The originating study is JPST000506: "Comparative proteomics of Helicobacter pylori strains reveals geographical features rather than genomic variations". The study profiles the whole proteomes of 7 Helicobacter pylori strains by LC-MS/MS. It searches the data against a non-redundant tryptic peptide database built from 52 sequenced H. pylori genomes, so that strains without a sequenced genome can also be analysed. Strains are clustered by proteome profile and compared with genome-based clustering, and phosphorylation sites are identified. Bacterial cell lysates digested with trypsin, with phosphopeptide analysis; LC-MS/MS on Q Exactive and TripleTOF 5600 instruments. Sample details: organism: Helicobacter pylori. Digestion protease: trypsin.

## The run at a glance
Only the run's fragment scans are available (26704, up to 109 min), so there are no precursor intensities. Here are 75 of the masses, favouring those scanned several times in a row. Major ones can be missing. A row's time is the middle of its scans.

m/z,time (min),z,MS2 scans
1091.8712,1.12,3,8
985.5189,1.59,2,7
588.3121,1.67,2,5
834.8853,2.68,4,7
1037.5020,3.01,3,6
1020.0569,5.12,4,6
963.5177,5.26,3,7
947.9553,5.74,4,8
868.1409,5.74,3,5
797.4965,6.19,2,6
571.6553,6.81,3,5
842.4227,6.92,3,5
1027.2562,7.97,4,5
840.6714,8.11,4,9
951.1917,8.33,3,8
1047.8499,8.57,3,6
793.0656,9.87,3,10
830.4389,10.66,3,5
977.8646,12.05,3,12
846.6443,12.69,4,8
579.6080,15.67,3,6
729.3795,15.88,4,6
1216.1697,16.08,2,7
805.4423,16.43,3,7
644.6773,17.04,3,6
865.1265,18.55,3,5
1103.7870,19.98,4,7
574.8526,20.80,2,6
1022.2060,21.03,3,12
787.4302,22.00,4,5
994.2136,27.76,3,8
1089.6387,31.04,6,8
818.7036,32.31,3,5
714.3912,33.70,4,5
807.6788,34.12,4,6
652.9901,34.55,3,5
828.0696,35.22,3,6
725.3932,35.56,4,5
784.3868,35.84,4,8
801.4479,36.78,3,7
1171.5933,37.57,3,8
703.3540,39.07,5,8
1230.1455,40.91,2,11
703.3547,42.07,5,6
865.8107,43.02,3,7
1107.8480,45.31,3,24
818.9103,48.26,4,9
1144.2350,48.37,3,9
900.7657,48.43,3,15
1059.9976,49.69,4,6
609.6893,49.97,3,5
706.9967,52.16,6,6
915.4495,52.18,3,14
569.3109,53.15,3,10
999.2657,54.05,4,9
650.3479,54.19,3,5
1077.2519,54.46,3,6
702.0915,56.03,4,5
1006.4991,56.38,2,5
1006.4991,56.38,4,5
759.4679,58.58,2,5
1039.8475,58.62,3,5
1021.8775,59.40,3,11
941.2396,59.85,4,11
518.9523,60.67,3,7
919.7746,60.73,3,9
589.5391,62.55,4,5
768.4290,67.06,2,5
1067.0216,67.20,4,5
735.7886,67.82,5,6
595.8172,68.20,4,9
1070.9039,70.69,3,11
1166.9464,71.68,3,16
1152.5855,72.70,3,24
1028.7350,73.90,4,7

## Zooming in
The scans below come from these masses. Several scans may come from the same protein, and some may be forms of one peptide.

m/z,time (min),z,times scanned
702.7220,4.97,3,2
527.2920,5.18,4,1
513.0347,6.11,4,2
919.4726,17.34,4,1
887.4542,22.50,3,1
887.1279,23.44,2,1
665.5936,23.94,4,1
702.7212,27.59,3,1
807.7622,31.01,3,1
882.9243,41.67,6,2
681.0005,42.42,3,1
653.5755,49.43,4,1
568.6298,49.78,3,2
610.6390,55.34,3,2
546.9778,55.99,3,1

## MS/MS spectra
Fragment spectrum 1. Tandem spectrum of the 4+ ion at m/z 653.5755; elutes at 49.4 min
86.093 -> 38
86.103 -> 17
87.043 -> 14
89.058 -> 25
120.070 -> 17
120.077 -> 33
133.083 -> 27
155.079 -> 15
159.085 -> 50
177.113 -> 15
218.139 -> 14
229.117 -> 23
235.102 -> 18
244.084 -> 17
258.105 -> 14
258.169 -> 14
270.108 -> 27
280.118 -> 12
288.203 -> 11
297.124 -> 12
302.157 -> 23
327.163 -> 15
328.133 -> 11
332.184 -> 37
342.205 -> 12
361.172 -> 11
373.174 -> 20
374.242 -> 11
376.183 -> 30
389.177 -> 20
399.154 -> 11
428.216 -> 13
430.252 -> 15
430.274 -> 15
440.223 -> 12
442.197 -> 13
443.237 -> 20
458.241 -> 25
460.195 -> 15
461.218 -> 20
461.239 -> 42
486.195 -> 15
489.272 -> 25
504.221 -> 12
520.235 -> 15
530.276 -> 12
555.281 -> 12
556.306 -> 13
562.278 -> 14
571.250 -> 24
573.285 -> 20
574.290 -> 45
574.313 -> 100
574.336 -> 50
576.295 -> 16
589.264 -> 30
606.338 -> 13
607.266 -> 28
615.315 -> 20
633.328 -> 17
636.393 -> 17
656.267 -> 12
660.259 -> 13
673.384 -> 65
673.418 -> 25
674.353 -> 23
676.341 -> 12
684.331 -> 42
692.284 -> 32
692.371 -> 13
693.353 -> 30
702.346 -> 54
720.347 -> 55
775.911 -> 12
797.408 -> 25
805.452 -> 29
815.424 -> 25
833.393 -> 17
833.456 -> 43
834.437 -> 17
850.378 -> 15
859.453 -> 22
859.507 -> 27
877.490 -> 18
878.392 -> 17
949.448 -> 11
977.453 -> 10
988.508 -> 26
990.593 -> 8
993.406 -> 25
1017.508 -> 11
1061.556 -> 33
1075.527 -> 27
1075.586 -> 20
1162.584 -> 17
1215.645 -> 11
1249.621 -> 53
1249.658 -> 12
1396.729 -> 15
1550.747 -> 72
First choice: LSSGIDFIIDPGFSSSEWVLENAK (very strong, 99%)
Fragment matches: int DPG at 270.108, b4-H2O at 327.163, int IID at 342.205, int SGID at 373.174, int FII at 374.242, int LENA at 428.216, y4 at 461.239, int IDFI at 489.272, b6-H2O at 555.281, y5-H2O at 556.306, b6 at 573.285, y5 at 574.313, y6 at 673.384, b7-H2O at 702.346, b7 at 720.347, b8-H2O at 815.424, y15^2+ at 833.393, b8 at 833.456, y7 at 859.453, y8 at 988.508, b10 at 1061.556, y9 at 1075.527, y10 at 1162.584, b12 at 1215.645, y11 at 1249.621, y14 at 1550.747

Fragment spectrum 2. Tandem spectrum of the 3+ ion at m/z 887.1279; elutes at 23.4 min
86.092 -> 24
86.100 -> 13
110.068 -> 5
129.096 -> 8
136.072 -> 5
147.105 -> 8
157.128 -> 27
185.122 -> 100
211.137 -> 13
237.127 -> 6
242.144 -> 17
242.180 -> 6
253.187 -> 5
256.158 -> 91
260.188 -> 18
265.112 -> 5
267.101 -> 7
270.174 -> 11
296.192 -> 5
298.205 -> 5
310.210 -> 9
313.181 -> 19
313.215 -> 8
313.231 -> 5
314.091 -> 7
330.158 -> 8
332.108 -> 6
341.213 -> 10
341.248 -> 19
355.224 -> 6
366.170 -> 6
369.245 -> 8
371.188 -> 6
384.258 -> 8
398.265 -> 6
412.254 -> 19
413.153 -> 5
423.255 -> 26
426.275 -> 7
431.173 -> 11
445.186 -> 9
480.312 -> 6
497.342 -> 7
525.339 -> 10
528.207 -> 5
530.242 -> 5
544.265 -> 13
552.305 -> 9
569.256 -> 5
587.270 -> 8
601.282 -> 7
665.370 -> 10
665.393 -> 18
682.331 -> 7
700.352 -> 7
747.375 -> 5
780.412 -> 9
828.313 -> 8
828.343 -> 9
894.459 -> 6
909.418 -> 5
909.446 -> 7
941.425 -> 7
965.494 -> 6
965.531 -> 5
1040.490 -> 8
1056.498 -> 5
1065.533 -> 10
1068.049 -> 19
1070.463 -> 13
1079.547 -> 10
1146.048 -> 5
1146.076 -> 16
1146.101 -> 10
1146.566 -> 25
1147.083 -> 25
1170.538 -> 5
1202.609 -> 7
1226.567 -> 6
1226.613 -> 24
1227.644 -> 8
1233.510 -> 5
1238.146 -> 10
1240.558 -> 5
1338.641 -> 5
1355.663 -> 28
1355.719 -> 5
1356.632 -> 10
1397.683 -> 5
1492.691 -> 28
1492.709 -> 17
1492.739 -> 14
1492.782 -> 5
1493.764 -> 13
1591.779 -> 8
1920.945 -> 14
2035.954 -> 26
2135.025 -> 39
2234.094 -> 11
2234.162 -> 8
First choice: LAALGVVDSEIVHEFNANDLEYLK (very strong, 99%)
Fragment matches: immonium H at 110.068, int DSE at 332.108, b4 at 369.245, y3 at 423.255, b5 at 426.275, b6 at 525.339, y4 at 552.305, y5 at 665.393, y6 at 780.412, y7 at 894.459, y8 at 965.494, y9 at 1079.547, y20^2+ at 1146.076, y21^2+ at 1202.609, y10 at 1226.613, y22^2+ at 1238.146, y11-NH3 at 1338.641, y11 at 1355.663, y12 at 1492.709, y13 at 1591.779, y16 at 1920.945, y17 at 2035.954, y18 at 2135.025, y19 at 2234.094

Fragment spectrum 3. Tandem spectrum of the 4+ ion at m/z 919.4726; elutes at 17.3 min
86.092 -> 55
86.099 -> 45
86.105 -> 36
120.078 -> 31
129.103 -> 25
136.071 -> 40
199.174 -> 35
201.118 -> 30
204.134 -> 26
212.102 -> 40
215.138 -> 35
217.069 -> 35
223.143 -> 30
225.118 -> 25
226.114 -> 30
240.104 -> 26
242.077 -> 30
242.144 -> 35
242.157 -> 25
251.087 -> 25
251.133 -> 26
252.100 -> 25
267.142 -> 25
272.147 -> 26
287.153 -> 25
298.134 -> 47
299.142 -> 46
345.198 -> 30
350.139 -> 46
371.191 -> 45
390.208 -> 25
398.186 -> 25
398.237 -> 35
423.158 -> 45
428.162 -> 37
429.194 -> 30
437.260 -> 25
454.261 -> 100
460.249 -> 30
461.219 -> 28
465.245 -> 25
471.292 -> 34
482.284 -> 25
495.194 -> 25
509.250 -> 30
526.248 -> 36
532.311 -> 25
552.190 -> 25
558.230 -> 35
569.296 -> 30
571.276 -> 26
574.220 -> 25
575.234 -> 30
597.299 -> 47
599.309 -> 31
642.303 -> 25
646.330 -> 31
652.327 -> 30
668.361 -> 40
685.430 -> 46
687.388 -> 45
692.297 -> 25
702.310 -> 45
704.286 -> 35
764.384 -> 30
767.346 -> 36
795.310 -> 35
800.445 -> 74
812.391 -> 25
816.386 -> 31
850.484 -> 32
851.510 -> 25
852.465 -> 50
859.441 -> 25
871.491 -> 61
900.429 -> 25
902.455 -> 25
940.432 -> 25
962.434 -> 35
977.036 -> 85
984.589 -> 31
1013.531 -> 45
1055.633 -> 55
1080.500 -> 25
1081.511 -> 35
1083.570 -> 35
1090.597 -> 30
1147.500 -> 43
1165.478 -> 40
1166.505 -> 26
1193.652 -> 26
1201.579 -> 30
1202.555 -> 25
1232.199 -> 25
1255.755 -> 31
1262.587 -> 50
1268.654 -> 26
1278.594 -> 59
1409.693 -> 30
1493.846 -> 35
First choice: no peptide assigned

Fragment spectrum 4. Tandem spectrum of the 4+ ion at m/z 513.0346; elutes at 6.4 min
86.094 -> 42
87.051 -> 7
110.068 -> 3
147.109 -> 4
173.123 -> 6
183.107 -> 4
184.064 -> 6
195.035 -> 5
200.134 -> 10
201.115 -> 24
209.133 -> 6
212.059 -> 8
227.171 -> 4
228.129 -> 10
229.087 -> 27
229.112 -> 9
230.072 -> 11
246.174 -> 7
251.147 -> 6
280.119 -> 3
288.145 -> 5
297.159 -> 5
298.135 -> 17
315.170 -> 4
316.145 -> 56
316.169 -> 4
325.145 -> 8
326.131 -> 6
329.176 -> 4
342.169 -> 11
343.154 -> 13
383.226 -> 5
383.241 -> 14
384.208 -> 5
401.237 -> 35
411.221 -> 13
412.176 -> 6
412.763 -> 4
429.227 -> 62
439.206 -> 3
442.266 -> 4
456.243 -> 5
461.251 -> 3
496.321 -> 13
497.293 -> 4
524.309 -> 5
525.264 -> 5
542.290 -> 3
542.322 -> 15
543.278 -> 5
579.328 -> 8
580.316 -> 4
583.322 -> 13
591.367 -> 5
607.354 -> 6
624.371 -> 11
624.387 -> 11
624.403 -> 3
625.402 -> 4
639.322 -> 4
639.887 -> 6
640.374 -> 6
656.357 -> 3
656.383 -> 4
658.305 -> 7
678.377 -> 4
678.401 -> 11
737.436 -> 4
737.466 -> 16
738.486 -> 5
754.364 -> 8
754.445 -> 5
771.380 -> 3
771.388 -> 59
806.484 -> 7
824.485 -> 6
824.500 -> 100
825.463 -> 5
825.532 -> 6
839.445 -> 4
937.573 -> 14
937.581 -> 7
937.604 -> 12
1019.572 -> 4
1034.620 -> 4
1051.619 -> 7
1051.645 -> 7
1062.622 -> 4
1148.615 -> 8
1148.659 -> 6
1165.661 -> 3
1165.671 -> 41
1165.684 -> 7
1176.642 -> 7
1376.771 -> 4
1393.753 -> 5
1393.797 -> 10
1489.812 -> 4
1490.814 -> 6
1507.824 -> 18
First choice: ISDILNDINNISLQLHVK (very strong, 99%)
Fragment matches: immonium L/I at 86.094, b3-H2O at 298.135, b3 at 316.145, y3 at 383.241, a4 at 401.237, b4-H2O at 411.221, b4 at 429.227, int ISLQ at 442.266, int DILN at 456.243, y4 at 496.321, b5-H2O at 524.309, b5 at 542.322, y5-NH3 at 607.354, y5 at 624.387, y11^2+ at 639.887, b6 at 656.357, y6 at 737.466, b7-NH3 at 754.364, b7 at 771.388, y7-H2O at 806.484, y7 at 824.500, y8 at 937.581, y9 at 1051.619, y10-NH3 at 1148.659, y10 at 1165.671, y12-NH3 at 1376.771, y12 at 1393.797, y13-H2O at 1489.812, y13-NH3 at 1490.814, y13 at 1507.824

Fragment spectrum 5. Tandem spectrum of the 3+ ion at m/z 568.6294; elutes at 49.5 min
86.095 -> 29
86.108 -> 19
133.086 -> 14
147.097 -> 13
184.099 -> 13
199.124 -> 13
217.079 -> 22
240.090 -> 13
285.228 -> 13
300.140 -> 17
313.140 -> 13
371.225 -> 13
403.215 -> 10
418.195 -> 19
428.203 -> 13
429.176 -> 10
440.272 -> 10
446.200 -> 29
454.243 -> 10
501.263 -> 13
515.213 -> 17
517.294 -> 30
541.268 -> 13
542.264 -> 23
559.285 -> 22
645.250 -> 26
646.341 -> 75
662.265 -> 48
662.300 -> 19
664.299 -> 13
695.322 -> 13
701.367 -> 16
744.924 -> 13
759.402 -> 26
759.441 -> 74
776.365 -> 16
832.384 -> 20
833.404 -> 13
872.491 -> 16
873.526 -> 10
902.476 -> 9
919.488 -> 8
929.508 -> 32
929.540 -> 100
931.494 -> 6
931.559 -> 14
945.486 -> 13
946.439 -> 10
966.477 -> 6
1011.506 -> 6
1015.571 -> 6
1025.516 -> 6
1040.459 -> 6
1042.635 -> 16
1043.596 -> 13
First choice: TDPSNFLGILEQEIK (very strong, 99%)
Fragment matches: immonium L/I at 86.095, b2 at 217.079, y3-H2O at 371.225, b5 at 515.213, y4 at 517.294, int PSNFL at 559.285, b6-NH3 at 645.250, y5 at 646.341, b8 at 832.384, y7 at 872.491, y8 at 929.540, b9 at 945.486, y9 at 1042.635

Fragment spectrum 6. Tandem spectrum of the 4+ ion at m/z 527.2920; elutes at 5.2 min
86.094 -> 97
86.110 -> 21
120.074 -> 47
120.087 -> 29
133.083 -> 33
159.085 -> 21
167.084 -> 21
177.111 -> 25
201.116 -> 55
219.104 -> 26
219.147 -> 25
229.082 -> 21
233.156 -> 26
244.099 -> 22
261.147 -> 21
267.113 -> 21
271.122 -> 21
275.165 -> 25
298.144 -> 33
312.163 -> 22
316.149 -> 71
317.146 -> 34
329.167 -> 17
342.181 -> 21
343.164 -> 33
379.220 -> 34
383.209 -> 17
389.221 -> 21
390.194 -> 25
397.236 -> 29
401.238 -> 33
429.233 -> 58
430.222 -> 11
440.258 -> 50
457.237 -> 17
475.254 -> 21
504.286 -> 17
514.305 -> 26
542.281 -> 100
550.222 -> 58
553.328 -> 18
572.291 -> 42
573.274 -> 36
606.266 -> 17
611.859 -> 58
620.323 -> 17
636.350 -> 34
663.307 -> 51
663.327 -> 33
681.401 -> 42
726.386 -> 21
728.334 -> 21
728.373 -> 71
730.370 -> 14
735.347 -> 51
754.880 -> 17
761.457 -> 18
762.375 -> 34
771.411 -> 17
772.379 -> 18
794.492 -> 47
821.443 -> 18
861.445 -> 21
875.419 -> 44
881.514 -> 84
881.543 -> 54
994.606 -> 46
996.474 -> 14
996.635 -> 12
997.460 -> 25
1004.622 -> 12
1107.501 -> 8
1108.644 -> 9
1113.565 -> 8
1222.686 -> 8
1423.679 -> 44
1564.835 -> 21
Against scan 4, this peptide measures about 57.03 Da heavier. The peaks in common include that scan's b3 and b4. Moved by the same mass: scan 4's y5 to 681.401, y6 to 794.492, y7 to 881.514, y8 to 994.606, y9 to 1108.644.
First choice: ISDILNDINNISLQLH[Carbamidomethyl]VK (weak, 60%); alternatively ISDILNDINNISLQLHVK[Carbamidomethyl] (very weak, 10%)
The peaks do not settle the modification site.
Fragment matches (best match): immonium L/I at 86.094, b3-H2O at 298.144, b3 at 316.149, a4 at 401.238, b4 at 429.233, y3 at 440.258, y5 at 681.401, y6 at 794.492, y7 at 881.514, y8 at 994.606, y9 at 1108.644, y10 at 1222.686, y13 at 1564.835

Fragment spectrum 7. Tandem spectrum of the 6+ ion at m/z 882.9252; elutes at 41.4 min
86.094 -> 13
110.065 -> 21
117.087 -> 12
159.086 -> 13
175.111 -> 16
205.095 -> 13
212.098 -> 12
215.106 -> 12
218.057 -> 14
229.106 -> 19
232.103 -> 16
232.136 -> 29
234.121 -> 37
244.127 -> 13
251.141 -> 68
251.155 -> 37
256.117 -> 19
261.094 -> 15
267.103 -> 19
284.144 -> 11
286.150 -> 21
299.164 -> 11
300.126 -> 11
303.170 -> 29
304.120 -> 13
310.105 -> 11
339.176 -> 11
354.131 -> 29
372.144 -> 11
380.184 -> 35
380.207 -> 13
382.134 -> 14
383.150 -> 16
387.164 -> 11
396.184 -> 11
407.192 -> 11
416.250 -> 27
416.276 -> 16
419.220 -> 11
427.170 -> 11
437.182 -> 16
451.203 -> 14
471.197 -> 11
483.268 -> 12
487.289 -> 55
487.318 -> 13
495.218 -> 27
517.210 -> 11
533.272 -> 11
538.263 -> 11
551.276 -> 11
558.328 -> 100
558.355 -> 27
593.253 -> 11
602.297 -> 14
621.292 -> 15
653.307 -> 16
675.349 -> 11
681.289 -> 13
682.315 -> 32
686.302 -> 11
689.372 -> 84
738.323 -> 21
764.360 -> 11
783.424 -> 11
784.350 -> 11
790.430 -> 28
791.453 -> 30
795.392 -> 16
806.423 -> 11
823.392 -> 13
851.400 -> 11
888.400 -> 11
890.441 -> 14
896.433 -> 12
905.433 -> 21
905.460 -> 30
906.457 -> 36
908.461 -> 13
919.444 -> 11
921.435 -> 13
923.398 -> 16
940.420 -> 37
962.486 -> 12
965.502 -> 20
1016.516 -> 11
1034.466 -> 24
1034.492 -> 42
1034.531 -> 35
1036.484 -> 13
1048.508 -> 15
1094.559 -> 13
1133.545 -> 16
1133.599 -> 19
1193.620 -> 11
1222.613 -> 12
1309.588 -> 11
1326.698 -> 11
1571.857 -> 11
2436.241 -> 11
First choice: unassigned

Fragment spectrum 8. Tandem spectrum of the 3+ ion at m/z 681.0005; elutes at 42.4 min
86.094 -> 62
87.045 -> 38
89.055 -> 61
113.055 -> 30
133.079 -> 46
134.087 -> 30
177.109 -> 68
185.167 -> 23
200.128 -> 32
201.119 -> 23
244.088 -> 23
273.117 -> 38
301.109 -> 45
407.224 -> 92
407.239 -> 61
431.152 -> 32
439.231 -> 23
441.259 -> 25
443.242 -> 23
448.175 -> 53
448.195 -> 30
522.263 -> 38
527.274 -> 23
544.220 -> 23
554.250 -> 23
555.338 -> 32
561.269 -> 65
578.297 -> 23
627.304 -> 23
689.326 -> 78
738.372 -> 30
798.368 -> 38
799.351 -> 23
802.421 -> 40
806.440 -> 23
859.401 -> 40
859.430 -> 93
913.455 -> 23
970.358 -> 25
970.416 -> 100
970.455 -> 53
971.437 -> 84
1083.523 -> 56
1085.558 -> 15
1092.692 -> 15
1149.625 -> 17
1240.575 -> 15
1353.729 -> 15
First choice: [Carbamidomethyl]-NEFLQLGVLGDFEDPYK (moderate, 70%)
Fragment matches: immonium L/I at 86.094, a2 at 273.117, b2 at 301.109, y3 at 407.224, b3-NH3 at 431.152, b3 at 448.175, y7-H2O^2+ at 448.195, y4 at 522.263, b4 at 561.269, b5 at 689.326, y6 at 798.368, b6 at 802.421, b7 at 859.430, y8 at 970.416

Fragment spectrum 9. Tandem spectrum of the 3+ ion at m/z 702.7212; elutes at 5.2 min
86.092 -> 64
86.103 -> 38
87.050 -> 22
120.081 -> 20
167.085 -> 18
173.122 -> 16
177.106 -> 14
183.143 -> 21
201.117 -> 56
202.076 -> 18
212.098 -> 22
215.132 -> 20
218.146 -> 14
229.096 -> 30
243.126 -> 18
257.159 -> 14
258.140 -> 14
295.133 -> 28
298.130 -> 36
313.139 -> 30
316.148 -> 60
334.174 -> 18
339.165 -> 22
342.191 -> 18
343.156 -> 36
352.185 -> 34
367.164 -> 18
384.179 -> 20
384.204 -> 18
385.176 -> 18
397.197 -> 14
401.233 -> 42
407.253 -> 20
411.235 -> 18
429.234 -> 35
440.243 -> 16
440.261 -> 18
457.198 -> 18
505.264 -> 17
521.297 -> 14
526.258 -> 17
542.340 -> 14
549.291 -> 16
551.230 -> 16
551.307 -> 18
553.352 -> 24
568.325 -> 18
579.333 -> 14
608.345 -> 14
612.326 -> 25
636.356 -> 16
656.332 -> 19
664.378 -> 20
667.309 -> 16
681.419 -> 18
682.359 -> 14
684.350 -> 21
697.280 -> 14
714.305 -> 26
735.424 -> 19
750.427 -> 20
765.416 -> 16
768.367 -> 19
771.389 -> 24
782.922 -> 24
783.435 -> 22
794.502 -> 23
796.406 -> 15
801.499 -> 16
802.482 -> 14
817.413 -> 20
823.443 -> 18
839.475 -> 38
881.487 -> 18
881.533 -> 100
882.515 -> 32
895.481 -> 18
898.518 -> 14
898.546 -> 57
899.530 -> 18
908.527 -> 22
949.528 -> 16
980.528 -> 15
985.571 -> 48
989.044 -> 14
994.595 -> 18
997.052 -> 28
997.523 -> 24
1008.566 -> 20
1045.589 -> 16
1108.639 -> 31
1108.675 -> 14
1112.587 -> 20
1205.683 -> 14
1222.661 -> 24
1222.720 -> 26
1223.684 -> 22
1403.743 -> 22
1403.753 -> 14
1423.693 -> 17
Relative to scan 4, the neutral mass is about 57.03 Da heavier. The peaks in common include scan 4's b3, b4 and b7. Moved by the same mass: scan 4's y4 to 553.352, y6 to 794.502, y7 to 881.533, y8 to 994.595, y9 to 1108.639.
First choice: ISDILNDINNISLQLH[Carbamidomethyl]VK (moderate, 70%)
Fragment matches: b3 at 316.148, b4 at 429.234, y3 at 440.261, y4 at 553.352, y5-NH3 at 664.378, b7 at 771.389, y13^2+ at 782.922, y6 at 794.502, y14^2+ at 839.475, y7 at 881.533, b17^2+ at 980.528, y8 at 994.595, y17^2+ at 997.052, y9 at 1108.639, y10-NH3 at 1205.683

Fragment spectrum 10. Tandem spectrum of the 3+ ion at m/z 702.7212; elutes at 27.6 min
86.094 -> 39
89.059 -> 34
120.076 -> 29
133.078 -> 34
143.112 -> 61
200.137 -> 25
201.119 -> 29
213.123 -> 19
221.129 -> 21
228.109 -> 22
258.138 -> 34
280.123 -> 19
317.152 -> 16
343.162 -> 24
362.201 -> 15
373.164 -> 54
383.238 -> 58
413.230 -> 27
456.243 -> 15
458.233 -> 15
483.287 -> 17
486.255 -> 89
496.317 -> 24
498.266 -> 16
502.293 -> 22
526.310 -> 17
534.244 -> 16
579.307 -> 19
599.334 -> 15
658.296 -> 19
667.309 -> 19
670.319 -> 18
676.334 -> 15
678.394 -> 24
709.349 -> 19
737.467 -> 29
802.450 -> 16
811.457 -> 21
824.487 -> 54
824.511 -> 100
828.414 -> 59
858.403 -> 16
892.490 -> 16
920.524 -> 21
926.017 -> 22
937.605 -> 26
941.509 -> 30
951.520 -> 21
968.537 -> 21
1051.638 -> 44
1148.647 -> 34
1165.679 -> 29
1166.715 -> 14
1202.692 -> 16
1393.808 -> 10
Compared with scan 4, this peptide measures about 57.03 Da heavier. The peaks in common include scan 4's y3, y4, y6, y7, y9 and y10. Shifted by that mass: that scan's b4 to 486.255, b7 to 828.414.
First choice: [Carbamidomethyl]-ISDILNDINNISLQLHVK (strong, 90%)
Fragment matches: immonium L/I at 86.094, int LND at 343.162, b3 at 373.164, y3 at 383.238, int DILN at 456.243, b4 at 486.255, y4 at 496.317, y9^2+ at 526.310, b5 at 599.334, y6 at 737.467, y14-NH3^2+ at 802.450, y7 at 824.487, b7 at 828.414, b8 at 941.509, y17^2+ at 968.537, y9 at 1051.638, y10-NH3 at 1148.647, y10 at 1165.679

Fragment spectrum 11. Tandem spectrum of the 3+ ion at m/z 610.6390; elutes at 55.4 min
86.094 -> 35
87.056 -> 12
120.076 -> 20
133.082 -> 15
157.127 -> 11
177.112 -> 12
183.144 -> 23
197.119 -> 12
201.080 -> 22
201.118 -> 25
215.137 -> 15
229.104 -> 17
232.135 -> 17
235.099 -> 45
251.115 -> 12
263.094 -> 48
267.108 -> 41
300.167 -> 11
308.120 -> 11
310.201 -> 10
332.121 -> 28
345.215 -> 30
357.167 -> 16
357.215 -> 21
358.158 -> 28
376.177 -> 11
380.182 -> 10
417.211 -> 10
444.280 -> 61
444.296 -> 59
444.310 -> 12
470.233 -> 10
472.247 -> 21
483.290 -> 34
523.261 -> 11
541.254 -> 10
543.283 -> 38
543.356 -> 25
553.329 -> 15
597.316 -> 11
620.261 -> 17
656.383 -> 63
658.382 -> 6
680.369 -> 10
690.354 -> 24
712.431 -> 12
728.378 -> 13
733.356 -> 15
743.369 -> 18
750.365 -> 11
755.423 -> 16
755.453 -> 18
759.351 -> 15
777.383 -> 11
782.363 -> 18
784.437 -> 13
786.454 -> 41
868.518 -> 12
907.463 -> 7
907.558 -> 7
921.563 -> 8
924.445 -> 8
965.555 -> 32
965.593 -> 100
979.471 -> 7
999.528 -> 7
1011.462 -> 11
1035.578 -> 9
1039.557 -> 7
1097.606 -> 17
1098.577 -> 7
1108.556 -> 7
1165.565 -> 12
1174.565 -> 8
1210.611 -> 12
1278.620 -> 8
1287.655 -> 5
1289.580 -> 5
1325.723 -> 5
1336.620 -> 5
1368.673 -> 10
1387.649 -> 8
First choice: no reliable match

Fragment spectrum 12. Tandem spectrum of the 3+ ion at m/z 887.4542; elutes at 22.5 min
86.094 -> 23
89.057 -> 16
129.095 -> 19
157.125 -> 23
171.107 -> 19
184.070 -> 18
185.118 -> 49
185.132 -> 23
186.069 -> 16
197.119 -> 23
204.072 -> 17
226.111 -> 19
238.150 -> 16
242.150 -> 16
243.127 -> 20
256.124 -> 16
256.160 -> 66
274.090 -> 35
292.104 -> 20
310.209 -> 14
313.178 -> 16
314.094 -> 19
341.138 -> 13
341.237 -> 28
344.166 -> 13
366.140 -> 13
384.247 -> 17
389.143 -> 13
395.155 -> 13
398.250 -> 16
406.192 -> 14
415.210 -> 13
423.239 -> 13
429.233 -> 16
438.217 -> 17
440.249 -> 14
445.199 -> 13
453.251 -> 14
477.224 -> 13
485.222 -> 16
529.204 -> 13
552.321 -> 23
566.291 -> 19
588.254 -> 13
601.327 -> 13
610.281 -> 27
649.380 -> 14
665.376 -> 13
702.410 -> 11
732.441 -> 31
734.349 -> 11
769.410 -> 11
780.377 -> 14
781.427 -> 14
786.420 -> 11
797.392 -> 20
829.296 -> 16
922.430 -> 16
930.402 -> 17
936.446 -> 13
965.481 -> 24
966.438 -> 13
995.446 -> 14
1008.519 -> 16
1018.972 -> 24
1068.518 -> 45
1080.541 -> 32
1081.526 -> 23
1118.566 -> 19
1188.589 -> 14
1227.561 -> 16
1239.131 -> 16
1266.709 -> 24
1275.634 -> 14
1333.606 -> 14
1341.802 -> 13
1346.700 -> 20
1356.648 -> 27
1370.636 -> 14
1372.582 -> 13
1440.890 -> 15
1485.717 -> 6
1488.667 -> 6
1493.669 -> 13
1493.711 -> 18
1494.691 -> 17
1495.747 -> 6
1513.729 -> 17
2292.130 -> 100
First choice: LAALGVVDSEIVHEFN[Deamidated]ANDLEYLK (very weak, 30%); alternatively LAALGVVDSEIVHEFNAN[Deamidated]DLEYLK (very weak, 25%)
The peaks do not settle the modification site.
Fragment matches (best match): immonium L/I at 86.094, b2 at 185.132, y5 at 665.376, y8 at 965.481, y17^2+ at 1018.972, y18^2+ at 1068.518, y9 at 1080.541, y11 at 1356.648, y12 at 1493.711, y20 at 2292.130

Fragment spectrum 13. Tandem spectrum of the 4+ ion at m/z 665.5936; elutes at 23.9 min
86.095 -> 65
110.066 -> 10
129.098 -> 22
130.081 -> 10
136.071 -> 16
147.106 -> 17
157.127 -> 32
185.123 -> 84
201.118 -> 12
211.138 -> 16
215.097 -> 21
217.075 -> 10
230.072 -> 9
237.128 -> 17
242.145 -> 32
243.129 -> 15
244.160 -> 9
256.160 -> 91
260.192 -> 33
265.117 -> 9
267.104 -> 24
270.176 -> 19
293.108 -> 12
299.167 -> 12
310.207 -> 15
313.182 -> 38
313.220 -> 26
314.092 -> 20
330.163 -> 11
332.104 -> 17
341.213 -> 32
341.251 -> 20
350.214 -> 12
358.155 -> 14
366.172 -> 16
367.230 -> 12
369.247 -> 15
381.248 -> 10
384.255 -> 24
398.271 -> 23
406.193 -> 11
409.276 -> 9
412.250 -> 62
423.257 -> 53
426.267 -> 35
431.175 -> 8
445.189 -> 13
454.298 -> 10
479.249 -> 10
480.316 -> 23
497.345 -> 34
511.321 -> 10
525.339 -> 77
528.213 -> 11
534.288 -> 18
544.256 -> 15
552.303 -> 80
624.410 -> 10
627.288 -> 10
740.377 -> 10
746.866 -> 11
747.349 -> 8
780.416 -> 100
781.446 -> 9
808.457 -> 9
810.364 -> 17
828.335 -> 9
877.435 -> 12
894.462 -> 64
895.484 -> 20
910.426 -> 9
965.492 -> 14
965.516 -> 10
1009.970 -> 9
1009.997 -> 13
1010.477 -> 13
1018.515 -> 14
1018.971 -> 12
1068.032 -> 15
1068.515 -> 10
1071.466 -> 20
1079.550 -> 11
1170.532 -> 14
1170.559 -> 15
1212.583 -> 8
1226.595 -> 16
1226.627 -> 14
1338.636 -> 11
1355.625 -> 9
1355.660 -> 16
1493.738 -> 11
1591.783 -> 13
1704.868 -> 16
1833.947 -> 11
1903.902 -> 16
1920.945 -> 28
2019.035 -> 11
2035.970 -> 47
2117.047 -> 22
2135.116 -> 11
Same neutral mass as scan 2, at another charge. The peaks in common include scan 2's y7, y8, y9, y10, y11, y13, y16 and y17.
First choice: LAALGVVDSEIVHEFNANDLEYLK (very strong, 99%)
Fragment matches: immonium L/I at 86.095, y2 at 260.192, b4 at 369.247, y3 at 423.257, b5 at 426.267, a6 at 497.345, b6 at 525.339, y4-H2O at 534.288, y4 at 552.303, b7 at 624.410, y12^2+ at 746.866, y6 at 780.416, b9-H2O at 808.457, y7-NH3 at 877.435, y7 at 894.462, y8 at 965.492, y17-NH3^2+ at 1009.970, y17-NH3^2+ M+1 at 1010.477, y18^2+ at 1068.032, y9 at 1079.550, y10 at 1226.595, y11-NH3 at 1338.636, y11 at 1355.660, y13 at 1591.783, y14 at 1704.868, y16-NH3 at 1903.902, y16 at 1920.945, y17 at 2035.970, y18-H2O at 2117.047

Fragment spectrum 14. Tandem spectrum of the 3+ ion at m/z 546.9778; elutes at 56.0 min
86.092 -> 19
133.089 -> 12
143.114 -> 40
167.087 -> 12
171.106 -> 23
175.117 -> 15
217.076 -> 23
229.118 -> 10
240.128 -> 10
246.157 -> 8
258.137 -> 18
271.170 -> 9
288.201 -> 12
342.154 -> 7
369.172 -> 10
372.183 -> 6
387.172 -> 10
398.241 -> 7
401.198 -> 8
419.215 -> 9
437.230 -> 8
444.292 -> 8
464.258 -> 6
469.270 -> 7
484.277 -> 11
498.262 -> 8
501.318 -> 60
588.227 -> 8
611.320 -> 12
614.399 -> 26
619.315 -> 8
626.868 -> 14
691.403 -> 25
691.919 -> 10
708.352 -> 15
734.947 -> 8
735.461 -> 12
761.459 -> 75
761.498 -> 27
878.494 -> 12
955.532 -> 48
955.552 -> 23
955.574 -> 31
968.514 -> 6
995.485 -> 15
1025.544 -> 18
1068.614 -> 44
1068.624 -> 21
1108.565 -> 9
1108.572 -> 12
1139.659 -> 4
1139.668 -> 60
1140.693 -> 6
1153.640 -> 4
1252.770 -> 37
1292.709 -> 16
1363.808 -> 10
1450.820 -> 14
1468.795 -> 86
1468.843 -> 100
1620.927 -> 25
First choice: GLSELALH[Carbamidomethyl]FLGGVLR (strong, 90%)
Fragment matches: y1 at 175.117, y2 at 288.201, int H[Carbamidomethyl]F at 342.154, b4-H2O at 369.172, y4 at 444.292, y5 at 501.318, y6 at 614.399, y11^2+ at 626.868, y12^2+ at 691.403, y7 at 761.459, y8 at 955.552, b9 at 1025.544, y9 at 1068.624, y10 at 1139.668, y11 at 1252.770, y12-H2O at 1363.808, y13-H2O at 1450.820, y13 at 1468.843

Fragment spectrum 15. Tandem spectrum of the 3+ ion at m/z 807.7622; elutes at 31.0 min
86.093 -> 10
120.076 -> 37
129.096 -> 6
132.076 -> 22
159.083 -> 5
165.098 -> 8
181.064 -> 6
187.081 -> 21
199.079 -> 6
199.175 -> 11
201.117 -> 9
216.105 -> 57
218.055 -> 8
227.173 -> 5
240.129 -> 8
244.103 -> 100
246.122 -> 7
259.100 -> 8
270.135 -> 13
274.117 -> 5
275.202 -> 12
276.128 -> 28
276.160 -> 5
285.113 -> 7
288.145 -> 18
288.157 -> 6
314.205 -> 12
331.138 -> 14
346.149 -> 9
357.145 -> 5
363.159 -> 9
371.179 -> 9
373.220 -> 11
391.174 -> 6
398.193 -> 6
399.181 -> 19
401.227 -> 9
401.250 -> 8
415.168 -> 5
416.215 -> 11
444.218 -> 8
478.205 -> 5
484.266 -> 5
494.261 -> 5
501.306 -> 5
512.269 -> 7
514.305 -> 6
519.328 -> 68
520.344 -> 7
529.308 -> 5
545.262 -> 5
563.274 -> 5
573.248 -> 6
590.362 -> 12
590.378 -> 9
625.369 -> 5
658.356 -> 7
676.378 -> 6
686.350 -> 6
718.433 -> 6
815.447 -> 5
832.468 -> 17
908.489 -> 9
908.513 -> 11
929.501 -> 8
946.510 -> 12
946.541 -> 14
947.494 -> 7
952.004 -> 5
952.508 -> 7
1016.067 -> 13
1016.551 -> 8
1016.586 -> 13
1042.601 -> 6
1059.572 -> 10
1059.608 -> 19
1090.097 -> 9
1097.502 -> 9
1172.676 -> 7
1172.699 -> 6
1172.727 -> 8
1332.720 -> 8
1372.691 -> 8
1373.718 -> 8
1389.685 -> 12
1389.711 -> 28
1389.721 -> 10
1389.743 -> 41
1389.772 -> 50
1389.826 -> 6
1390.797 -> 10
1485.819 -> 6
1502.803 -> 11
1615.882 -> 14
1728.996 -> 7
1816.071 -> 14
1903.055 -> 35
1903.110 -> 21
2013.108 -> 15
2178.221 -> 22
First choice: GWFQSSLLIGC[Carbamidomethyl]ILNNQAPFKK (weak, 50%); alternatively GWFQSSLLLGC[Carbamidomethyl]ILNNQAPFKK (weak, 50%)
I/L variants: identical fragment masses.
Fragment matches (best match): immonium L/I at 86.093, y2 at 275.202, int SSL at 288.157, int SLL at 314.205, b3 at 391.174, int QSSL at 416.215, y4 at 519.328, y5 at 590.362, y11-NH3^2+ at 658.356, y6 at 718.433, y7-NH3 at 815.447, y7 at 832.468, y16^2+ at 908.513, y8-NH3 at 929.501, y8 at 946.510, y18^2+ at 1016.067, y9 at 1059.608, y10 at 1172.676, y11 at 1332.720, y12-NH3 at 1372.691, y12 at 1389.721, y13 at 1502.803, y14 at 1615.882, y15 at 1728.996, y17 at 1903.055, y18-H2O at 2013.108

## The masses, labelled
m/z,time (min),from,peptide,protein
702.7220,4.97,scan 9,ISDILNDINNISLQLH[Carbamidomethyl]VK (uncertain),"a variant or close relative of glyA, if the peptide is right"
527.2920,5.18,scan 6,ISDILNDINNISLQLH[Carbamidomethyl]VK (uncertain),"a variant or close relative of glyA, if the peptide is right"
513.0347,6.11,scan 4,ISDILNDINNISLQLHVK,a variant or close relative of glyA
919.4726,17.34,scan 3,not assigned,-
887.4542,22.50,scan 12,LAALGVVDSEIVHEFN[Deamidated]ANDLEYLK (only a guess),"a variant or close relative of ileS, if the peptide is right"
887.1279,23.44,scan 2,LAALGVVDSEIVHEFNANDLEYLK,a variant or close relative of ileS
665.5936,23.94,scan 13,LAALGVVDSEIVHEFNANDLEYLK,a variant or close relative of ileS
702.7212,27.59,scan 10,[Carbamidomethyl]-ISDILNDINNISLQLHVK,a variant or close relative of glyA
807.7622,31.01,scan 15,GWFQSSLLIGC[Carbamidomethyl]ILNNQAPFKK (I or L uncertain),a variant or close relative of ileS
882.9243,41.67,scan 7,not assigned,-
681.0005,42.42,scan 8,[Carbamidomethyl]-NEFLQLGVLGDFEDPYK (uncertain),"ileS, if the peptide is right"
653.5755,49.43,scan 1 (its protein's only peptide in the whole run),LSSGIDFIIDPGFSSSEWVLENAK,MBL fold metallo-hydrolase (A0A086RTG6) (rests on one peptide)
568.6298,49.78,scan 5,TDPSNFLGILEQEIK,Uncharacterized protein (A0A1Q9JCB1)
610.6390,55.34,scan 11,not assigned,-
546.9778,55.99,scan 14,GLSELALH[Carbamidomethyl]FLGGVLR,a variant or close relative of glnA

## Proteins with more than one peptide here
- Scans 2, 13 and 15: 2 peptides of Isoleucine--tRNA ligase (ileS, P56456) or of its close relatives. Scans 8 and 12 may belong here too.